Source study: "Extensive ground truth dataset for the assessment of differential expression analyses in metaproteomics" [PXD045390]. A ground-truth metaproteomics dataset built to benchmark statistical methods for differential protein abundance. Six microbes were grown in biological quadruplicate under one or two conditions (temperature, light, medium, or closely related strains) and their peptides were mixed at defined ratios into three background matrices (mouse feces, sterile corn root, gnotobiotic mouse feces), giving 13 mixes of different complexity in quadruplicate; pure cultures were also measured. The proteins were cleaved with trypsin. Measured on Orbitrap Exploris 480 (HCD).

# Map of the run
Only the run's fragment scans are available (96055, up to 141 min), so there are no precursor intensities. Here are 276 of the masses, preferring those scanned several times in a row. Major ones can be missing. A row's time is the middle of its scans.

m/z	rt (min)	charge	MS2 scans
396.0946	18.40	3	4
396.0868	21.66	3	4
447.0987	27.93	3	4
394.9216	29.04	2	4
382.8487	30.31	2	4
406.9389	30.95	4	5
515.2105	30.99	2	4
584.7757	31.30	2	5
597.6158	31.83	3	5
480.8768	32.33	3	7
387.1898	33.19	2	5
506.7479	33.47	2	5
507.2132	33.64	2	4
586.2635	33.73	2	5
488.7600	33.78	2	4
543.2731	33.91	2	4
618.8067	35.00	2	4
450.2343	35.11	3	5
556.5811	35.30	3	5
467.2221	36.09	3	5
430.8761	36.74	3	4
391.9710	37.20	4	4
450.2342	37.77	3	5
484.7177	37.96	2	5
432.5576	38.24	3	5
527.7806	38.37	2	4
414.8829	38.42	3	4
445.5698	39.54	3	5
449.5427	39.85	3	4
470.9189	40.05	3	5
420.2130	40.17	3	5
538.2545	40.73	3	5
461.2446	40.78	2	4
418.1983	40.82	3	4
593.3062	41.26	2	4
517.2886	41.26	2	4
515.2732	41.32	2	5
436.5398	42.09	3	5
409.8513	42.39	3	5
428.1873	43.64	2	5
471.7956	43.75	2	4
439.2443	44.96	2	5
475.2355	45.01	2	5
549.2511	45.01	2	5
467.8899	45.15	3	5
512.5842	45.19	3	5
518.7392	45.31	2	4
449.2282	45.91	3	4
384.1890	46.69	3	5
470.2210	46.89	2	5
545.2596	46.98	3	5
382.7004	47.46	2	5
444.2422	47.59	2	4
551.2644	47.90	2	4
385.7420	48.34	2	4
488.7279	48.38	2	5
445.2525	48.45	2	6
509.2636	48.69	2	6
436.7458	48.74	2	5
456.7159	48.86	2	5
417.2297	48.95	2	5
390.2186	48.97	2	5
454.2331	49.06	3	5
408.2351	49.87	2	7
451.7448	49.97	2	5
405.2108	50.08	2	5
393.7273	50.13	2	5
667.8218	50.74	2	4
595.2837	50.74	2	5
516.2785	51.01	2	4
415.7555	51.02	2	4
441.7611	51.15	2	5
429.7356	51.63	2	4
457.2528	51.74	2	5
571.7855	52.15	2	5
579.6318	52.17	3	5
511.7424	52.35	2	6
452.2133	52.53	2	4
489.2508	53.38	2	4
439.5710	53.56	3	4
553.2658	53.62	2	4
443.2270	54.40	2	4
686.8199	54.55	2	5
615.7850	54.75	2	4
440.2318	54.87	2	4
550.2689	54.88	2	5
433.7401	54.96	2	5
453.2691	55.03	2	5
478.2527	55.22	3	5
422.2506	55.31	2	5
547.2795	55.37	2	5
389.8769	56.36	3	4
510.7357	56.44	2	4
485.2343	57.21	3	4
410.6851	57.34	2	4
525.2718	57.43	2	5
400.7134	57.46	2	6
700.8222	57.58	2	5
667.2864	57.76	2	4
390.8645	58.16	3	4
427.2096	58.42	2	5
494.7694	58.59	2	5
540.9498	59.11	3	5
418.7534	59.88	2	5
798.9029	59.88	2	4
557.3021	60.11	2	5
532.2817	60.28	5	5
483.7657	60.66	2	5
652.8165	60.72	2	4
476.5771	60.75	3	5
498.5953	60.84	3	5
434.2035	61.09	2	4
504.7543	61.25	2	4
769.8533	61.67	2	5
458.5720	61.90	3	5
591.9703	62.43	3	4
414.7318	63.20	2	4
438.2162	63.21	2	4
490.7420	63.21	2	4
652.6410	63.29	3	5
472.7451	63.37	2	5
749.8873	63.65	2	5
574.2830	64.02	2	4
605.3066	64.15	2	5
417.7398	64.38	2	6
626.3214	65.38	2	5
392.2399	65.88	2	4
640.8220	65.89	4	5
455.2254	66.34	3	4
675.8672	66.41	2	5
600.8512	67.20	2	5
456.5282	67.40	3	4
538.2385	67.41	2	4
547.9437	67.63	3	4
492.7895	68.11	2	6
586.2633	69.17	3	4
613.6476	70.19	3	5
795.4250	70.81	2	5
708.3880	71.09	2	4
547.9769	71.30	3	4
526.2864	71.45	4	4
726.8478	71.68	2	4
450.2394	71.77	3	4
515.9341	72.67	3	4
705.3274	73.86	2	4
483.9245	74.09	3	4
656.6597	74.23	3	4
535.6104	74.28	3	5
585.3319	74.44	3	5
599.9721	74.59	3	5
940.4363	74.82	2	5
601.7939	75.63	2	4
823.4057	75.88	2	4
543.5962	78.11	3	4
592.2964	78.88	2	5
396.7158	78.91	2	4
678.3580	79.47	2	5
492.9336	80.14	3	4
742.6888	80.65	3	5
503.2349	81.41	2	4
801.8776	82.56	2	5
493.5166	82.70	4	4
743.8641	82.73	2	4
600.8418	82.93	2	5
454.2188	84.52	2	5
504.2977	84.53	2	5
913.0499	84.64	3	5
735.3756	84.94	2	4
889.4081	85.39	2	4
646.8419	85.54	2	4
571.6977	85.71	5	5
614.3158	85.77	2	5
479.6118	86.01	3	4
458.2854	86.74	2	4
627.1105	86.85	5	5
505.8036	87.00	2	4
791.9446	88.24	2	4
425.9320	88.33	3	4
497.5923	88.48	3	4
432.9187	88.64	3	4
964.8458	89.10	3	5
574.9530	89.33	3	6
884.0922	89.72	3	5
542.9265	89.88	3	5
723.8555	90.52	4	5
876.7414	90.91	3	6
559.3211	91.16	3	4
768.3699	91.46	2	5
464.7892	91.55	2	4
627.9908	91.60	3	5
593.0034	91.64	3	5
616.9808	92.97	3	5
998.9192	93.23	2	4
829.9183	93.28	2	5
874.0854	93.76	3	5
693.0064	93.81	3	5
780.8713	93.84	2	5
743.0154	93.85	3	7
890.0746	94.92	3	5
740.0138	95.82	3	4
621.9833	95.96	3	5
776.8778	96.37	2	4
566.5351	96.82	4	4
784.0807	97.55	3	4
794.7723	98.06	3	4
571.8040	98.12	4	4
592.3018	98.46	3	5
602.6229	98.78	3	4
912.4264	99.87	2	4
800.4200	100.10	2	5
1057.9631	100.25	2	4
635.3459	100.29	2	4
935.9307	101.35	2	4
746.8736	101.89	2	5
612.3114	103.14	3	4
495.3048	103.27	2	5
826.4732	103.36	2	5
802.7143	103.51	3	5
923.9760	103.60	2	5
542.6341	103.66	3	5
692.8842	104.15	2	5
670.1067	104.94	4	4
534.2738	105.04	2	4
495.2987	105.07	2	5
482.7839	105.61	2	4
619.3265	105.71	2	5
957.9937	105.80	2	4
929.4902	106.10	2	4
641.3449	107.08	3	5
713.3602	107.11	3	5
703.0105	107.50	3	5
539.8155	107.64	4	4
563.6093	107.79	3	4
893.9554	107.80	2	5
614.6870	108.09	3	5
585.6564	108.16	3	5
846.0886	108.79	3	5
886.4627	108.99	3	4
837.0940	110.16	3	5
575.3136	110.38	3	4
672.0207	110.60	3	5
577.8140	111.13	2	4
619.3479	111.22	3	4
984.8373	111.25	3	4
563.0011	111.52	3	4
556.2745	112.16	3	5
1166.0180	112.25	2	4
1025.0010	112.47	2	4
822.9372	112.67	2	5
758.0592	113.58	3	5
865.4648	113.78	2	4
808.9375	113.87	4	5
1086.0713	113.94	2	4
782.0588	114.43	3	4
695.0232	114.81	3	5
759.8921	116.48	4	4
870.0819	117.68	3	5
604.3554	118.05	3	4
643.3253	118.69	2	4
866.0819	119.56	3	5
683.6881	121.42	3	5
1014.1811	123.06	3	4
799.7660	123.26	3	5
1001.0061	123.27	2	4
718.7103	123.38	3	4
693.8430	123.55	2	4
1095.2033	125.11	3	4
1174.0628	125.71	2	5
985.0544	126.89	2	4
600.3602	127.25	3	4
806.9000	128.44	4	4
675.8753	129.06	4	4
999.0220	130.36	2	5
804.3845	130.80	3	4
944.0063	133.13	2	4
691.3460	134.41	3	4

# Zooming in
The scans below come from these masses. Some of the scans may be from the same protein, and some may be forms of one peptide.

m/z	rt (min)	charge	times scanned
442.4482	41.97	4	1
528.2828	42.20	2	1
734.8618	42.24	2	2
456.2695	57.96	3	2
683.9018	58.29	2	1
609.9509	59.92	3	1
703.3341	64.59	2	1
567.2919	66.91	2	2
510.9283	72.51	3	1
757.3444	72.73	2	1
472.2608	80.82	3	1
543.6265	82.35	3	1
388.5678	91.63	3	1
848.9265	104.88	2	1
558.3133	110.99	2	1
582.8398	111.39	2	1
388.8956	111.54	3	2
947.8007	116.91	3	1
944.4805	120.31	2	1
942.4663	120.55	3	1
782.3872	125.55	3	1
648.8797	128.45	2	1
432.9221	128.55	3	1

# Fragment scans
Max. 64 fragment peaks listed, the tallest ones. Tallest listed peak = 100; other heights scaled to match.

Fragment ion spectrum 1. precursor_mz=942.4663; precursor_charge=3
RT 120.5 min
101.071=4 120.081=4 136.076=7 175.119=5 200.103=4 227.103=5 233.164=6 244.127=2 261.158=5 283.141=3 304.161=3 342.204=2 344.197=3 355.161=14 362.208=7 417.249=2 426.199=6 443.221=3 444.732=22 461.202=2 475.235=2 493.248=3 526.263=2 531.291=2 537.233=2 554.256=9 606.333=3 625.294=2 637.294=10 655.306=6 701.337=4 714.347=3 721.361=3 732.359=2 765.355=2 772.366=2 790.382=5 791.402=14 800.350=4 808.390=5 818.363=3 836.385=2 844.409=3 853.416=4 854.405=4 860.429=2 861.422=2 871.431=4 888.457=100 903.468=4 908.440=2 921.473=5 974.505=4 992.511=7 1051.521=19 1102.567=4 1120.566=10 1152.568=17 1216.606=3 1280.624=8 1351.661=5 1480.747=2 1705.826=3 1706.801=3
Putative IDs:
* LFTMLDSLAQPEQAQTYPPYNIER (99%)
From: Heat shock protein A (ibpA, Q1MBV5, Rhizobium johnstonii)
Peak identities:
101.071,Imm-Q
120.081,Imm-F
136.076,Imm-Y
175.119,y1
200.103,internal AQ
227.103,internal PE
233.164,a2
261.158,b2
304.161,y2
344.197,b3-H2O
355.161,internal QPE
362.208,b3
417.249,y3
426.199,internal AQPE
444.732,y7++
461.202,internal TMLD
475.235,b4-H2O
493.248,b4
526.263,y8++
531.291,y4
554.256,internal PEQAQ
606.333,b5
655.306,internal PEQAQT
714.347,internal PPYNIE
721.361,b6
790.382,b7-H2O
791.402,y6
808.390,b7
844.409,y14-H2O++
853.416,y14++
871.431,y7-NH3
888.457,y7
903.468,b8-H2O
908.440,y15-H2O++
921.473,b8
974.505,b9-H2O
992.511,b9
1051.521,y8
1102.567,b10-H2O
1120.566,b10
1152.568,y9
1280.624,y10
1351.661,y11
1705.826,y14

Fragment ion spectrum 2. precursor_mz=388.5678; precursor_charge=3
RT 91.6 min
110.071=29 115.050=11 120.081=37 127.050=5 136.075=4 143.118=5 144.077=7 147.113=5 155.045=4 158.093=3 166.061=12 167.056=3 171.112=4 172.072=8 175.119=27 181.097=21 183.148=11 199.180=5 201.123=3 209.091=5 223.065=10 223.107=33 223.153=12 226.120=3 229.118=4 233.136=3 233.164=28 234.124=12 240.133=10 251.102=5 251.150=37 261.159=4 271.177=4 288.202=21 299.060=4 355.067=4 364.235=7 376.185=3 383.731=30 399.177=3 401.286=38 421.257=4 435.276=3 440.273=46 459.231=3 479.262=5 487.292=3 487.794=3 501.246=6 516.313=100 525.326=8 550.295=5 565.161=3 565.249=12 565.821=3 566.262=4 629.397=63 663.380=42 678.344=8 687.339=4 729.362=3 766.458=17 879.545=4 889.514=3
Putative IDs:
* NGLLHIDLLR (98%)
From: Heat shock protein A (ibpA, Q1MBV5, Rhizobium johnstonii)
Peak identities:
110.071,Imm-H
143.118,internal GL-CO
144.077,a2
155.045,b2-NH3
158.093,y1-NH3
171.112,internal GL
172.072,b2
175.119,y1
201.123,internal ID-CO
223.153,internal LH-CO
229.118,internal ID
251.150,internal LH
271.177,y2-NH3
288.202,y2
364.235,internal LLH
383.731,y6++
401.286,y3
421.257,internal GLLH
440.273,y7++
479.262,internal LHID
516.313,y4
525.326,y9++
629.397,y5
766.458,y6
879.545,y7

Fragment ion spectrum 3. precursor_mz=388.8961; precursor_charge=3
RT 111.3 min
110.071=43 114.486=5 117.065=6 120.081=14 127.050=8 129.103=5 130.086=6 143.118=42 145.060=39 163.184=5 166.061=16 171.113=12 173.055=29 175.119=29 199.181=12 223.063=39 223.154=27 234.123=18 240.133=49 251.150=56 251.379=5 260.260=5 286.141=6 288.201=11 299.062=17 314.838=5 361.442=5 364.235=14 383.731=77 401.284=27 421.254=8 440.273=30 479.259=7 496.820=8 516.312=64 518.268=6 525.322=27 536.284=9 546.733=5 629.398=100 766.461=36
Putative IDs:
* N[Deamidated]GLLHIDLLR (50%)
* N[Deamidated]GLLHIDLIR (50%)
From: Heat shock protein A (ibpA, Q1MBV5, Rhizobium johnstonii)
Peak identities (top candidate):
110.071,Imm-H
143.118,internal GL-CO
145.060,a2
171.113,internal GL
173.055,b2
175.119,y1
223.154,internal LH-CO
251.150,internal LH
286.141,b3
288.201,y2
364.235,internal LLH
383.731,y6++
401.284,y3
421.254,internal GLLH
440.273,y7++
479.259,internal LHID
496.820,y8++
516.312,y4
518.268,b5-H2O
525.322,y9++
536.284,b5
629.398,y5
766.461,y6

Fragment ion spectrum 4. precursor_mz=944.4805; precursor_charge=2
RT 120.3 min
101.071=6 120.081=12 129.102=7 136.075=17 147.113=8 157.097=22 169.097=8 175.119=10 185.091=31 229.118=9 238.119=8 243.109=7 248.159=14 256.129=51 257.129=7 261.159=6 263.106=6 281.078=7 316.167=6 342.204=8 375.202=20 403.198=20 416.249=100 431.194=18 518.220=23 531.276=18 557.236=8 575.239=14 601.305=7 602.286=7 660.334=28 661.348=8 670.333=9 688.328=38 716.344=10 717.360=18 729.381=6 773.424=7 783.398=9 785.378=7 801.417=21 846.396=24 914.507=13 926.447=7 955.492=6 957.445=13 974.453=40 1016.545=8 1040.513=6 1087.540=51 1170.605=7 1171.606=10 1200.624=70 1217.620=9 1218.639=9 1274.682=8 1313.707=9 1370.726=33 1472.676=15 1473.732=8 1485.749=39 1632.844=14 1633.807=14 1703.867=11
Putative IDs:
* SPAFDGILLQEWDPATK (99%)
From: Glycosyl hydrolase (RL2788, Q1MFJ6, Rhizobium johnstonii)
Peak identities:
101.071,Imm-Q
120.081,Imm-F
129.102,y1-H2O
147.113,y1
157.097,a2
169.097,internal PA
185.091,b2
238.119,b3-H2O
248.159,y2
256.129,b3
316.167,internal PAF
375.202,a4
403.198,b4
416.249,y4
431.194,internal PAFD
518.220,b5
531.276,y5
557.236,b6-H2O
575.239,b6
660.334,a7
688.328,b7
717.360,y6
783.398,b8-H2O
801.417,b8
846.396,y7
914.507,b9
974.453,y8
1087.540,y9
1171.606,b11
1200.624,y10
1313.707,y11
1370.726,y12
1485.749,y13
1632.844,y14
1703.867,y15

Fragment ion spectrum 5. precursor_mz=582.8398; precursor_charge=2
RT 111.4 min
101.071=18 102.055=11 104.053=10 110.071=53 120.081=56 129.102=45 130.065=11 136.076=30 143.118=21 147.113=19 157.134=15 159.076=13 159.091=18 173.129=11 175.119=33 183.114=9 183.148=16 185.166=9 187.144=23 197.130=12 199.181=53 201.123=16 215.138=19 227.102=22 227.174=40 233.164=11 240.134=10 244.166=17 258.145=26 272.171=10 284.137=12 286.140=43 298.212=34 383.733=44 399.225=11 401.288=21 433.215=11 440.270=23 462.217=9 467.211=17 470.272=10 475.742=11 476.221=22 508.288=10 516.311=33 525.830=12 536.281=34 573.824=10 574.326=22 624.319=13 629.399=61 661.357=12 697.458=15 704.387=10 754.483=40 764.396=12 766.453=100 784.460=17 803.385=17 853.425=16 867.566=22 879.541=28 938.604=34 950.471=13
Putative IDs:
* N[Deamidated]GLLHIDLLR (50%)
* N[Deamidated]GLLHIDLIR (50%)
From: Heat shock protein A (ibpA, Q1MBV5, Rhizobium johnstonii)
Peak identities (top candidate):
110.071,Imm-H
175.119,y1
258.145,a3
286.140,b3
383.733,y6++
399.225,b4
401.288,y3
440.270,y7++
508.288,a5
516.311,y4
536.281,b5
573.824,precursor-H2O++
574.326,precursor-NH3++
629.399,y5
764.396,b7
766.453,y6
879.541,y7

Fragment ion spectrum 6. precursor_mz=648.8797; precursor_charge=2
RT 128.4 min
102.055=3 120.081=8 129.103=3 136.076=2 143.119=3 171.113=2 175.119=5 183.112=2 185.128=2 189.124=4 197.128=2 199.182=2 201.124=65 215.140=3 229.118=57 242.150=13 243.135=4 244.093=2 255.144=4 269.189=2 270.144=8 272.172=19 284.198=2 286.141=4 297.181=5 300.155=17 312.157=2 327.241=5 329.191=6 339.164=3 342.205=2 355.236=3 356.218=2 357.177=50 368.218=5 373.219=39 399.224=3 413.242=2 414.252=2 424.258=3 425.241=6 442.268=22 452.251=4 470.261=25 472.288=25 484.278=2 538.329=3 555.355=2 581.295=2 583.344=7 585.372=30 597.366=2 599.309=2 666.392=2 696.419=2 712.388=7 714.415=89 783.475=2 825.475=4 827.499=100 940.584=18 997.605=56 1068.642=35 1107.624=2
Putative IDs:
* DLAGLIELVTPR (50%)
* DLAGLIEIVTPR (50%)
From: Ribosomal RNA small subunit methyltransferase H (rsmH, Q1ME25, Rhizobium johnstonii)
Peak identities (top candidate):
102.055,Imm-E
143.119,internal GL-CO
171.113,internal GL
175.119,y1
185.128,internal LA
201.124,a2
215.140,internal IE-CO
229.118,b2
242.150,internal LAG
243.135,internal IE
255.144,y2-NH3
272.172,y2
284.198,internal GLI
300.155,b3
339.164,b4-H2O
342.205,internal ELV
355.236,internal LAGL
356.218,internal LIE
357.177,b4
373.219,y3
413.242,internal GLIE
414.252,y7++
442.268,a5
452.251,b5-H2O
470.261,b5
472.288,y4
583.344,b6
585.372,y5
712.388,b7
714.415,y6
825.475,b8
827.499,y7
940.584,y8
997.605,y9
1068.642,y10

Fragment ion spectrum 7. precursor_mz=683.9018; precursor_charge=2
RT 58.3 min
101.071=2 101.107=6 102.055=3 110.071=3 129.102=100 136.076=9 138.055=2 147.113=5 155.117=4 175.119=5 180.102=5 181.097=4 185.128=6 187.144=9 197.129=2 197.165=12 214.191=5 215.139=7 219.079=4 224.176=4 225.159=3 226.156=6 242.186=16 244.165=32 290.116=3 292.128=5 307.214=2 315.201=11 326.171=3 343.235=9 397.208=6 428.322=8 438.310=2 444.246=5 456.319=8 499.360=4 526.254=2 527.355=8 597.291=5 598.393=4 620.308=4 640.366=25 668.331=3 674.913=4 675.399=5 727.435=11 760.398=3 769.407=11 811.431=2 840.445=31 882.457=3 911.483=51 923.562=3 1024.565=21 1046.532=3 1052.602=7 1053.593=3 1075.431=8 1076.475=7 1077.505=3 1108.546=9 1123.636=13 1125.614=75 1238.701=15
Putative IDs:
* KITIAAEPVEAPK (99%)
From: Heat shock protein A (ibpA, Q1MBV5, Rhizobium johnstonii)
Peak identities:
101.107,a1
102.055,Imm-E
129.102,y1-H2O
147.113,y1
185.128,internal IA
187.144,internal IT-CO
197.129,internal PV
214.191,a2
215.139,internal IT
224.176,b2-H2O
225.159,b2-NH3
226.156,y2-H2O
242.186,b2
244.165,y2
315.201,y3
326.171,internal EPV
343.235,b3
397.208,internal AEPV
428.322,a4
438.310,b4-H2O
444.246,y4
456.319,b4
499.360,a5
527.355,b5
598.393,b6
640.366,y6
727.435,b7
769.407,y7
840.445,y8
911.483,y9
923.562,b9
1024.565,y10
1052.602,b10
1123.636,b11
1125.614,y11
1238.701,y12

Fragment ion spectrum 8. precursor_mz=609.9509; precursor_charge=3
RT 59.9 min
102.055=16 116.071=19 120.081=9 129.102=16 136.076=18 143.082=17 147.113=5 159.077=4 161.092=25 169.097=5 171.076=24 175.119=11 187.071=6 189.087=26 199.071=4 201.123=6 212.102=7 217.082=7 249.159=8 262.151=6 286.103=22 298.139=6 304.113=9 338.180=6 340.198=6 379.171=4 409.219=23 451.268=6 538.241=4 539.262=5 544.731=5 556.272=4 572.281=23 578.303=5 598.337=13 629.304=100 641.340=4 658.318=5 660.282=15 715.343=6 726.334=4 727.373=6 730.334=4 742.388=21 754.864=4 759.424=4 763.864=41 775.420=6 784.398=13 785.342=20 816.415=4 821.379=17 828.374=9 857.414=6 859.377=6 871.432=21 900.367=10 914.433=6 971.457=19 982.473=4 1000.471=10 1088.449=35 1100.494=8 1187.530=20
Putative IDs:
* GEKSEEPAESGEFLYR (99%)
From: Heat shock protein A (ibpA, Q1MBV5, Rhizobium johnstonii)
Peak identities:
102.055,Imm-E
120.081,Imm-F
136.076,Imm-Y
159.077,a2
175.119,y1
187.071,b2
298.139,b3-NH3
338.180,y2
379.171,b7++
451.268,y3
598.337,y4
660.282,b6
727.373,y5
784.398,y6
821.379,y14++
828.374,b8
871.432,y7
982.473,y8-H2O
1000.471,y8
Probably mixed in: STDPNKSEGGDLGYFSR (3+), giving b2 189.087, y2 262.151, b3 304.113, y3 409.219, y4 572.281, y5 629.304, b7 730.334, y6 742.388, y7 857.414, b8 859.377, y8 914.433, y9 971.457, b11 1088.449, y10 1100.494, y11 1187.530

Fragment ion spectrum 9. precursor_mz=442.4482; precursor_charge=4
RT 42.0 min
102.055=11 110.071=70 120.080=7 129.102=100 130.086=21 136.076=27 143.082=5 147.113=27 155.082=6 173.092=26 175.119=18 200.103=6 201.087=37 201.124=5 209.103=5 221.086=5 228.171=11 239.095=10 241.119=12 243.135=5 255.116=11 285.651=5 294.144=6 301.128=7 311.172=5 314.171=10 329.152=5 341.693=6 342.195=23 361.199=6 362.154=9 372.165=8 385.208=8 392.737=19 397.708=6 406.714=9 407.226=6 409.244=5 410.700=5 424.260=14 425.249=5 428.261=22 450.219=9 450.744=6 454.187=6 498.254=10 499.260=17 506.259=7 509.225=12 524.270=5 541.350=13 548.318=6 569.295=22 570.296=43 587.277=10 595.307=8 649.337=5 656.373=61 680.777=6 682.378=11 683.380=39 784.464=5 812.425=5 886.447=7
Putative IDs: unknown
Several fragments fit a peptide of similar m/z: AEIAHWR (2+), giving y1 175.119, b2 201.087, b3 314.171, y2 361.199, b4 385.208, y3 498.254, y4 569.295, y5 682.378

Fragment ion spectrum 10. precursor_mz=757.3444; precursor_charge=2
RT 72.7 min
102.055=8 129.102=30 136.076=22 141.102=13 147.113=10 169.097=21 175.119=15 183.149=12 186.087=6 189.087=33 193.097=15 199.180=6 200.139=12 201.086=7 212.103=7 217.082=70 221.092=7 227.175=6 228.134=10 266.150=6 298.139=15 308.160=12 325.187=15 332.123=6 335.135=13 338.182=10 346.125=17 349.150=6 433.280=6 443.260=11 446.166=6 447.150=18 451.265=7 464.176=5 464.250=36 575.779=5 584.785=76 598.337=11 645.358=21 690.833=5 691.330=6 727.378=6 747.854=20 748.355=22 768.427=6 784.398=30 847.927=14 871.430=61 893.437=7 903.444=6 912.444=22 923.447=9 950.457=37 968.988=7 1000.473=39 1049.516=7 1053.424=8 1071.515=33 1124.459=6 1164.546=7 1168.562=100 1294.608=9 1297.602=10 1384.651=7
Compared with scan 8, the neutral mass is about 314.16 Da lighter. Recurring here: that scan's y1, y2, y3, y4, y5, y6, y7 and y8. Moved by the same mass: scan 8's b6 to 346.125 (b3 here).
Putative IDs:
* SEEPAESGEFLYR (99%)
From: Heat shock protein A (ibpA, Q1MBV5, Rhizobium johnstonii)
Peak identities:
102.055,Imm-E
136.076,Imm-Y
141.102,internal PA-CO
169.097,internal PA
175.119,y1
189.087,a2
201.086,internal AE
217.082,b2
298.139,internal EPA
338.182,y2
346.125,b3
451.265,y3
575.779,y10-H2O++
584.785,y10++
598.337,y4
727.378,y5
784.398,y6
871.430,y7
1000.473,y8
1071.515,y9
1168.562,y10
1297.602,y11
Probably mixed in: QGYDVGGSDGLPGYK (2+), giving y1 147.113, b2 186.087, b3 349.150, b4 464.176, y4 464.250, y9 893.437, y10 950.457, y12 1164.546

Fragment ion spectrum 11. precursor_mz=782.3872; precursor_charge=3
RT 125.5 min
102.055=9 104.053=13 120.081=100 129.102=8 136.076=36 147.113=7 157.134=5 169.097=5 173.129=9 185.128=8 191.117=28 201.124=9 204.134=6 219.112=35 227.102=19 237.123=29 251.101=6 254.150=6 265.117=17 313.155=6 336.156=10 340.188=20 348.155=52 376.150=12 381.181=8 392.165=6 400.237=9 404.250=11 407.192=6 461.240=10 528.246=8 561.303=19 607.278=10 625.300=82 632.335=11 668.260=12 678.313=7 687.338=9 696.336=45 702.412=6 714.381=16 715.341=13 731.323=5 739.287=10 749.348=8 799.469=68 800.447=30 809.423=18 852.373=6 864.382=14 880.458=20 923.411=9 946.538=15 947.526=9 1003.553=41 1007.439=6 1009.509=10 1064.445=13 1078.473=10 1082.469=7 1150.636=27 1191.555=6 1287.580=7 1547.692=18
Putative IDs:
* TYAAAEAADMSLFGFPNLASLGK (99%)
From: Ribosomal RNA small subunit methyltransferase H (rsmH, Q1ME25, Rhizobium johnstonii)
Peak identities:
102.055,Imm-E
104.053,Imm-M
120.081,Imm-F
129.102,y1-H2O
136.076,Imm-Y
147.113,y1
157.134,internal LA-CO
173.129,internal SL-CO
185.128,internal LA
201.124,internal SL
204.134,y2
237.123,a2
265.117,b2
336.156,b3
400.237,y8++
404.250,y4
407.192,b4
607.278,b6
678.313,b7
702.412,y7
749.348,b8
799.469,y8
864.382,b9
946.538,y9
1003.553,y10
1064.445,b11-H2O
1150.636,y11
Probably mixed in: AFELPELPYDYEALAPFM[Oxidation]SK (3+), giving b2 219.112, b3 348.155, y3 381.181, b4 461.240, y4 528.246, y5 625.300, b6 687.338, y6 696.336, y7 809.423, y8 880.458, y9 1009.509

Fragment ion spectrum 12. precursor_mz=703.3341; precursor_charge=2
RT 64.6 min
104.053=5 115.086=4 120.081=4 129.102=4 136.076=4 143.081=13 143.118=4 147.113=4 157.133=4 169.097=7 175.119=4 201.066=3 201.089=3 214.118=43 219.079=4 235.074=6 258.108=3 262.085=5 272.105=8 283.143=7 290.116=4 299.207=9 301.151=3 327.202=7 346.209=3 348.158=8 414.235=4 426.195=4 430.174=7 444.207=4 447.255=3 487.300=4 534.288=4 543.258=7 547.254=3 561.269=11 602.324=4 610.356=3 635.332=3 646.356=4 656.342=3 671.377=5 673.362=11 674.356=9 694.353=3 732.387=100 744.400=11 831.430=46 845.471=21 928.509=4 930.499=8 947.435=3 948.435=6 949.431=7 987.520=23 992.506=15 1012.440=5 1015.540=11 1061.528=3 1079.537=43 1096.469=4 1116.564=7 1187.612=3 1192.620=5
Putative IDs:
* MSAEGVSAADVVNR (90%)
From: Ribosomal RNA small subunit methyltransferase H (rsmH, Q1ME25, Rhizobium johnstonii)
Peak identities:
104.053,Imm-M
175.119,y1
201.066,b2-H2O
219.079,b2
258.108,internal AEG
272.105,b3-H2O
290.116,b3
487.300,y4
602.324,y5
673.362,y6
744.400,y7
831.430,y8
930.499,y9
987.520,y10
1116.564,y11
Probably mixed in: AAALSM[Oxidation]IPTSTGAAK (2+), giving b2 143.081, y1 147.113, b3 214.118, b4 327.202, y4 346.209, b5 414.235, y5 447.255, y6 534.288, b6 561.269, y7 635.332, b7 674.356, y8 732.387, y9 845.471, y10 992.506, y11 1079.537, y12 1192.620

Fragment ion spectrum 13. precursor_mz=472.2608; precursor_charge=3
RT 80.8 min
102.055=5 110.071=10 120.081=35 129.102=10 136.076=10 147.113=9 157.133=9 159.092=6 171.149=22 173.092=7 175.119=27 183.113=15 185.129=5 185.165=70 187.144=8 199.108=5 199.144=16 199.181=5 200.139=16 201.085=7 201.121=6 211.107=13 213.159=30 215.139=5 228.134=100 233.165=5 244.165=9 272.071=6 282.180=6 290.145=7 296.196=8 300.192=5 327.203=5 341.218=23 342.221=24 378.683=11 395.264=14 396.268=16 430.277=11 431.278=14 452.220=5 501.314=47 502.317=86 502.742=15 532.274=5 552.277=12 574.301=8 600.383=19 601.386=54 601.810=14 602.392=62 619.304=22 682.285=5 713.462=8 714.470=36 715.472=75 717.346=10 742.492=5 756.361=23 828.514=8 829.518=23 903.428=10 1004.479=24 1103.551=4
Putative IDs:
* LVVVTFHSLEDR (99%)
From: Ribosomal RNA small subunit methyltransferase H (rsmH, Q1ME25, Rhizobium johnstonii)
Peak identities:
102.055,Imm-E
110.071,Imm-H
120.081,Imm-F
175.119,y1
185.165,a2
213.159,b2
282.180,internal VVT-H2O
290.145,y2
300.192,internal VVT
378.683,y6++
452.220,y7++
502.742,y8++
532.274,y4
552.277,y9++
601.810,y10++
619.304,y5
756.361,y6
903.428,y7
1004.479,y8
1103.551,y9
Probably mixed in: LNLVAAAIR (2+), giving b2 228.134, b3 341.218, y4 430.277, y5 501.314, y6 600.383, y7 713.462

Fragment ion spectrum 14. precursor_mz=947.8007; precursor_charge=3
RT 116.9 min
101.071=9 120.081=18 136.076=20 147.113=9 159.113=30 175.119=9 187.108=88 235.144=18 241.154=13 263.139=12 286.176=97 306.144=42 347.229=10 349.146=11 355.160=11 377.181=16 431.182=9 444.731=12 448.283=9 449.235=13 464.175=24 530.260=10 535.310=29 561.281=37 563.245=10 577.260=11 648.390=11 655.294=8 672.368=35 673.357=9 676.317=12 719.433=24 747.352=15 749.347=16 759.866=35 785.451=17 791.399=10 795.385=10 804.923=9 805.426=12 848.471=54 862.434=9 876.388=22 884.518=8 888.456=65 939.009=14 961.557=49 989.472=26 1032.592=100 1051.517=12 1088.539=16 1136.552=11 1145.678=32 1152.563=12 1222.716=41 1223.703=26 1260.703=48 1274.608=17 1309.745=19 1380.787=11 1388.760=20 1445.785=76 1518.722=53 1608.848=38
Against scan 1, the neutral mass is about 16.00 Da heavier. The peaks in common include scan 1's y1, y6, y7, y7++, y8 and y9. Moved by the same mass: scan 1's b10 to 1136.552.
Putative IDs:
* LFTM[Oxidation]LDSLAQPEQAQTYPPYNIER (90%)
From: Heat shock protein A (ibpA, Q1MBV5, Rhizobium johnstonii)
Peak identities:
101.071,Imm-Q
120.081,Imm-F
136.076,Imm-Y
175.119,y1
444.731,y7++
673.357,b6-CH4SO
791.399,y6
888.456,y7
1051.517,y8
1136.552,b10
1152.563,y9
Probably mixed in: SVVYGQDIAIEALSTSIK (2+), giving y1 147.113, b2 187.108, b3 286.176, y3 347.229, b4 449.235, y5 535.310, y6 648.390, b7 749.347, y8 848.471, y9 961.557, y10 1032.592, y11 1145.678, y12 1260.703, y13 1388.760, y14 1445.785, y15 1608.848

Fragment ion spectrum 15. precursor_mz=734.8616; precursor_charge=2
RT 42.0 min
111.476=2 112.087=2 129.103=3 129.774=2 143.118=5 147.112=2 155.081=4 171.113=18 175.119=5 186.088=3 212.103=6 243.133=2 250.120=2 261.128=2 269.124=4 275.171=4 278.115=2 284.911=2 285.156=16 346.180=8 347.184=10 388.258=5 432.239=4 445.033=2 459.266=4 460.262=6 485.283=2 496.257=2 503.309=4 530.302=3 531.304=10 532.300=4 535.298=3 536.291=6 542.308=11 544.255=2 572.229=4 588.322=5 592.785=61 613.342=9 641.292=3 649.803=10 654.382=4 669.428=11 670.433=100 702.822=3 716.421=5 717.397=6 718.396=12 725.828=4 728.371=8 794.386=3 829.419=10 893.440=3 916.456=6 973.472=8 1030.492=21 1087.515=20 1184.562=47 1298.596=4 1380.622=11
Putative IDs:
* VANPGGGSTDAGGGPVR (99%)
From: Ribosomal RNA small subunit methyltransferase H (rsmH, Q1ME25, Rhizobium johnstonii)
Peak identities:
112.087,Imm-R-NH3
143.118,a2
155.081,internal PG
171.113,b2
175.119,y1
186.088,internal AN
212.103,internal NP
269.124,internal NPG
285.156,b3
485.283,y5
496.257,b6
542.308,y6
544.255,y13++
592.785,y14++
613.342,y7
641.292,y15-NH3++
649.803,y15++
728.371,y8
829.419,y9
916.456,y10
973.472,y11
1030.492,y12
1087.515,y13
1184.562,y14
1298.596,y15

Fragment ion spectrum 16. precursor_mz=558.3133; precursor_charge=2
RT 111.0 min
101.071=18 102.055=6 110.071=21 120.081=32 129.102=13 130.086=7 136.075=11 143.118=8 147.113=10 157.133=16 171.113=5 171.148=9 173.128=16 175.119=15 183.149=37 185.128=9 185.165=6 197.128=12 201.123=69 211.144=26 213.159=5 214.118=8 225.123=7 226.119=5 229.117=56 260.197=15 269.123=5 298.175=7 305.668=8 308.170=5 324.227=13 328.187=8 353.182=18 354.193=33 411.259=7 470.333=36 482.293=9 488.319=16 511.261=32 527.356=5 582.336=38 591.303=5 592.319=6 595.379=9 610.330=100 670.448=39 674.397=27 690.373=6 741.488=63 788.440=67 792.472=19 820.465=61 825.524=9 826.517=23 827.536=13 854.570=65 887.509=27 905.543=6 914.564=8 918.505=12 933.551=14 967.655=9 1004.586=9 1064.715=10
Putative IDs:
* DLVNWTLVR (99%)
From: Glycosyl hydrolase (RL2788, Q1MFJ6, Rhizobium johnstonii)
Peak identities:
175.119,y1
201.123,a2
229.117,b2
328.187,b3
488.319,y4
674.397,y5
788.440,y6
887.509,y7
Probably mixed in: ERPQVPILALSPIIK (3+), giving y1 147.113, y2 260.197, y4 470.333, b4 511.261, b5 610.330, y6 670.448, y7 741.488, b7 820.465, y8 854.570, b8 933.551, y9 967.655, b9 1004.586

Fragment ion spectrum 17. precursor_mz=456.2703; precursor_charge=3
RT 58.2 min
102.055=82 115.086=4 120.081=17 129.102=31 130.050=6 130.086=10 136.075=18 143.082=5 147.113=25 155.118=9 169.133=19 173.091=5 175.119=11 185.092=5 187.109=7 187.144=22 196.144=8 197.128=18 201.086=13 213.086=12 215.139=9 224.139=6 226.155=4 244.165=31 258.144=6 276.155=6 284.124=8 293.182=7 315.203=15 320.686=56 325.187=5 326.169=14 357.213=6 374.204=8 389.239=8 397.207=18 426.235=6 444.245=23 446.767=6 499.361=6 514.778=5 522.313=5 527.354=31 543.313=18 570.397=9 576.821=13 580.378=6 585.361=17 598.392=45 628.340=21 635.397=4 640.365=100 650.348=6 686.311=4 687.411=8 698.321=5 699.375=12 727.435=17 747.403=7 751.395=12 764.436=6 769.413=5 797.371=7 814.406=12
Same neutral mass as scan 7, in a different charge state and at about the same time. Recurring here: scan 7's b6, b7, y1, y2, y3, y4, y6 and y7.
Putative IDs:
* KITIAAEPVEAPK (99%)
From: Heat shock protein A (ibpA, Q1MBV5, Rhizobium johnstonii)
Peak identities:
102.055,Imm-E
115.086,internal AA-CO
129.102,y1-H2O
130.086,y1-NH3
143.082,internal AA
147.113,y1
169.133,internal PV-CO
173.091,internal AE-CO
187.144,internal IT-CO
197.128,internal PV
201.086,internal AE
215.139,internal IT
226.155,y2-H2O
244.165,y2
315.203,y3
320.686,y6++
326.169,internal EPV
357.213,internal TIAA
397.207,internal AEPV
426.235,y4-H2O
444.245,y4
499.361,a5
527.354,b5
543.313,y5
570.397,a6
580.378,b6-H2O
598.392,b6
640.365,y6
727.435,b7
751.395,y7-H2O
769.413,y7

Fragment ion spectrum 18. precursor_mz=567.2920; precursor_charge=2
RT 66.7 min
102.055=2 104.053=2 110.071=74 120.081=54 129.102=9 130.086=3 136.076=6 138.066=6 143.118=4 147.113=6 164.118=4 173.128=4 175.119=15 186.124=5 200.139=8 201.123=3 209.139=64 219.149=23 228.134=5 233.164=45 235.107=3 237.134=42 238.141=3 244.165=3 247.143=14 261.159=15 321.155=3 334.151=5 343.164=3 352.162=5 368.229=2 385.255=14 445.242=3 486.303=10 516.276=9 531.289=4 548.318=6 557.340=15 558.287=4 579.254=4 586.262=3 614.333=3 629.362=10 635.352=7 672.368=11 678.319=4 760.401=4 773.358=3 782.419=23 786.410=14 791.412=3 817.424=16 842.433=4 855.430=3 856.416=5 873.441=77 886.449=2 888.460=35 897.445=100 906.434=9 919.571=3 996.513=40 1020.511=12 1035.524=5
Putative IDs:
* HVDFSPLYR (99%)
From: Heat shock protein A (ibpA, Q1MBV5, Rhizobium johnstonii)
Peak identities:
110.071,Imm-H
120.081,Imm-F
136.076,Imm-Y
175.119,y1
209.139,a2
235.107,internal FS
237.134,b2
321.155,y2-NH3
334.151,b3-H2O
352.162,b3
445.242,internal FSPL
531.289,y4-NH3
548.318,y4
558.287,precursor-H2O++
586.262,b5
635.352,y5
782.419,y6
897.445,y7
996.513,y8
Probably mixed in: LFSNDATPIR (2+), giving b2 261.159, y3 385.255, y4 486.303, y5 557.340, y6 672.368, y7 786.410, y8 873.441, y9 1020.511

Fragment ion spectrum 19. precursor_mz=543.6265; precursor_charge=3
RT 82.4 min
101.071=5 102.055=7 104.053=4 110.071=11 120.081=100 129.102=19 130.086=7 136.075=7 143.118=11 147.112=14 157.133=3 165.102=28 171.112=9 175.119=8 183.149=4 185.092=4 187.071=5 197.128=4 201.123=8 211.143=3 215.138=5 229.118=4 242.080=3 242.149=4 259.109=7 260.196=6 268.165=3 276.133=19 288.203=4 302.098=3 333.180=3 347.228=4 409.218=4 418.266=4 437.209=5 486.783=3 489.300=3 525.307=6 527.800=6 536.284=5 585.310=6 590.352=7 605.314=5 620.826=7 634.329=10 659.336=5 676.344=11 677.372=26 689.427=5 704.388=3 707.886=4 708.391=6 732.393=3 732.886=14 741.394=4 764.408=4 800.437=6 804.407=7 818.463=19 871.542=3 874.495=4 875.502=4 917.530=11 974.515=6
Putative IDs:
* FQLADHVEVTAASLK (99%)
From: Heat shock protein A (ibpA, Q1MBV5, Rhizobium johnstonii)
Peak identities:
101.071,Imm-Q
102.055,Imm-E
110.071,Imm-H
120.081,Imm-F
129.102,y1-H2O
130.086,y1-NH3
147.112,y1
187.071,internal AD
201.123,y4-NH3++
229.118,internal VE
242.149,internal QL
259.109,b2-NH3
260.196,y2
276.133,b2
347.228,y3
418.266,y4
489.300,y5
527.800,y10++
585.310,y11++
590.352,y6
620.826,y12++
676.344,b13-H2O++
677.372,y13++
689.427,y7
732.393,y14-H2O++
732.886,b14-H2O++
741.394,y14++
818.463,y8
917.530,y9

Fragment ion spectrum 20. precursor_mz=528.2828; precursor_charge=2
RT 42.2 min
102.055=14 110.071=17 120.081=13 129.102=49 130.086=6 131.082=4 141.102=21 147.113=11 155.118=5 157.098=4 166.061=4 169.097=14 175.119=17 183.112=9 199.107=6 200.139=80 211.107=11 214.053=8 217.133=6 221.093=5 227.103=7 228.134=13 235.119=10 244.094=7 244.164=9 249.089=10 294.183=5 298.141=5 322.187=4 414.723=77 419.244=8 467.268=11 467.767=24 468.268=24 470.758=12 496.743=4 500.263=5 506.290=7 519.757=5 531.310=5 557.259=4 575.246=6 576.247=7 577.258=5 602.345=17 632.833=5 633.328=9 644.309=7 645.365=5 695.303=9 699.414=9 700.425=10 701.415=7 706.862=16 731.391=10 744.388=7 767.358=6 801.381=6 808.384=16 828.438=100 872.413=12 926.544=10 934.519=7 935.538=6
Putative IDs:
* NIPEAMKPR (90%)
From: Heat shock protein A (ibpA, Q1MBV5, Rhizobium johnstonii)
Peak identities:
102.055,Imm-E
175.119,y1
200.139,a2
211.107,b2-NH3
228.134,b2
298.141,internal PEA
414.723,y7++
531.310,y4
602.345,y5
731.391,y6
828.438,y7

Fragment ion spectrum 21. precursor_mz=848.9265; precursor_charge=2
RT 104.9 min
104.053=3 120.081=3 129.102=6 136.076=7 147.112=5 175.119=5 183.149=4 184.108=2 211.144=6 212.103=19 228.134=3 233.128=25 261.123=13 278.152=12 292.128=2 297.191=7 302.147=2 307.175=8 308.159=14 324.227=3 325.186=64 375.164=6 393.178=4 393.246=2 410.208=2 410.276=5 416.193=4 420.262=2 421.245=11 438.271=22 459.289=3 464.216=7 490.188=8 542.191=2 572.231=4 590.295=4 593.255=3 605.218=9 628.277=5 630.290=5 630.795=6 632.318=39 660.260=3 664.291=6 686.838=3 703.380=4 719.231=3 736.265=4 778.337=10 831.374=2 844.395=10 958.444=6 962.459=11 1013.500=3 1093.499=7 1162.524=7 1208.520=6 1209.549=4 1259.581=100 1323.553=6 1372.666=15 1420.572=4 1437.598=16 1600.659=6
Putative IDs:
* NPILPGFNPDPSIC[Carbamidomethyl]R (70%)
* NPLLPGFNPDPSIC[Carbamidomethyl]R (25%)
From: Glycosyl hydrolase (RL2788, Q1MFJ6, Rhizobium johnstonii)
Peak identities (top candidate):
120.081,Imm-F
175.119,y1
183.149,internal PI-CO
184.108,a2
211.144,internal PI
212.103,b2
297.191,a3
302.147,internal PGF
307.175,b3-H2O
308.159,b3-NH3
324.227,internal PIL
325.186,b3
410.276,a4
416.193,internal PGFN
420.262,b4-H2O
421.245,b4-NH3
438.271,b4
630.290,y11++
630.795,y11++ iso1
632.318,y5
686.838,y12++
844.395,y7
958.444,y8
1162.524,y10
1259.581,y11
1372.666,y12

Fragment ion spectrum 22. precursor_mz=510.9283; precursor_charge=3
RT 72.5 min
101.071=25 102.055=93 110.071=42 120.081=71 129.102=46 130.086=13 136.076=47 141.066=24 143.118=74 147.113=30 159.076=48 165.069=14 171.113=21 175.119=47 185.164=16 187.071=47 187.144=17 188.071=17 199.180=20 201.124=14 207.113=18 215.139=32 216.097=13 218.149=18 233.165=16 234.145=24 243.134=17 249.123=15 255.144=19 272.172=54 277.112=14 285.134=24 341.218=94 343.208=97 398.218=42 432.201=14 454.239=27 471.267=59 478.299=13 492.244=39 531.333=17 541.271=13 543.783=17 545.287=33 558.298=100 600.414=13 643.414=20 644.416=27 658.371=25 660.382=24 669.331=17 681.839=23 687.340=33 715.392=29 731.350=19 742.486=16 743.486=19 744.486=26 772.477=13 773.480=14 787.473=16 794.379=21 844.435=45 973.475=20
Putative IDs:
* IFHFLGEESQAPR (99%)
From: Ribosomal RNA small subunit methyltransferase H (rsmH, Q1ME25, Rhizobium johnstonii)
Peak identities:
101.071,Imm-Q
102.055,Imm-E
110.071,Imm-H
120.081,Imm-F
175.119,y1
233.165,a2
255.144,y2-NH3
272.172,y2
343.208,y3
398.218,b3
432.201,internal FHF
454.239,y4-NH3
471.267,y4
541.271,y5-NH3
545.287,b4
558.298,y5
658.371,b5
669.331,y6-H2O
687.340,y6
715.392,b6
844.435,b7
973.475,b8

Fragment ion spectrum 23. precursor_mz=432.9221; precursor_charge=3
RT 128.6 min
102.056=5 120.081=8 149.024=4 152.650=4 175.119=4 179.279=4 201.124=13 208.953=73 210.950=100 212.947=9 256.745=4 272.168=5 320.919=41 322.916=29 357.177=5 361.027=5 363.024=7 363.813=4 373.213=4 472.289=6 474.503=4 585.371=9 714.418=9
Putative IDs:
* DLAGLIELVTPR (50%)
* DLAGLIEIVTPR (50%)
From: Ribosomal RNA small subunit methyltransferase H (rsmH, Q1ME25, Rhizobium johnstonii)
Peak identities (top candidate):
102.056,Imm-E
175.119,y1
201.124,a2
272.168,y2
357.177,b4
373.213,y3
472.289,y4
585.371,y5
714.418,y6

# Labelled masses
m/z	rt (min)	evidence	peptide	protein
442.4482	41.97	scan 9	not assigned	-
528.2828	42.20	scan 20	NIPEAMKPR	ibpA
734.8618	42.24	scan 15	VANPGGGSTDAGGGPVR	rsmH
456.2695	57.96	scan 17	KITIAAEPVEAPK	ibpA
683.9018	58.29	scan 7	KITIAAEPVEAPK	ibpA
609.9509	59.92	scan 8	GEKSEEPAESGEFLYR	ibpA
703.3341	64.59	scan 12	MSAEGVSAADVVNR	rsmH
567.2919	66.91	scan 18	HVDFSPLYR	ibpA
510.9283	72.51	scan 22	IFHFLGEESQAPR	rsmH
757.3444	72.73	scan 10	SEEPAESGEFLYR	ibpA
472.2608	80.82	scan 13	LVVVTFHSLEDR	rsmH
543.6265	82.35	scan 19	FQLADHVEVTAASLK	ibpA
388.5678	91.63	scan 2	NGLLHIDLLR	ibpA
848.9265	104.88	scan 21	NPILPGFNPDPSIC[Carbamidomethyl]R (I or L uncertain)	Glycosyl hydrolase (Q1MFJ6)
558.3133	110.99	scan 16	DLVNWTLVR	Glycosyl hydrolase (Q1MFJ6)
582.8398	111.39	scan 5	N[Deamidated]GLLHIDLLR (I or L uncertain)	ibpA
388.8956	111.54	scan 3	N[Deamidated]GLLHIDLLR (I or L uncertain)	ibpA
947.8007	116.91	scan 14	LFTM[Oxidation]LDSLAQPEQAQTYPPYNIER	ibpA
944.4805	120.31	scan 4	SPAFDGILLQEWDPATK	Glycosyl hydrolase (Q1MFJ6)
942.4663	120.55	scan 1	LFTMLDSLAQPEQAQTYPPYNIER	ibpA
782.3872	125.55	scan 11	TYAAAEAADMSLFGFPNLASLGK	rsmH
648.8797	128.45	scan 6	DLAGLIELVTPR (I or L uncertain)	rsmH
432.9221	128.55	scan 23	DLAGLIELVTPR (I or L uncertain)	rsmH

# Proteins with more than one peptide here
- Scans 1, 2, 3, 5, 7, 8, 10, 14, 17, 18, 19 and 20: 8 peptides of Heat shock protein A (ibpA, Q1MBV5, Rhizobium johnstonii). These scans cover residues 3-11, 19-42, 75-90 and 101-147 of its 156 residues.
- Scans 4, 16 and 21: 3 peptides of Glycosyl hydrolase (RL2788, Q1MFJ6, Rhizobium johnstonii). These scans cover residues 4-18, 43-51 and 157-173 of its 537 residues.
- Scans 6, 11, 12, 13, 15, 22 and 23: 6 peptides of Ribosomal RNA small subunit methyltransferase H (rsmH, Q1ME25, Rhizobium johnstonii). These scans cover residues 2-18, 136-149, 158-170, 189-200, 244-255 and 316-338 of its 341 residues.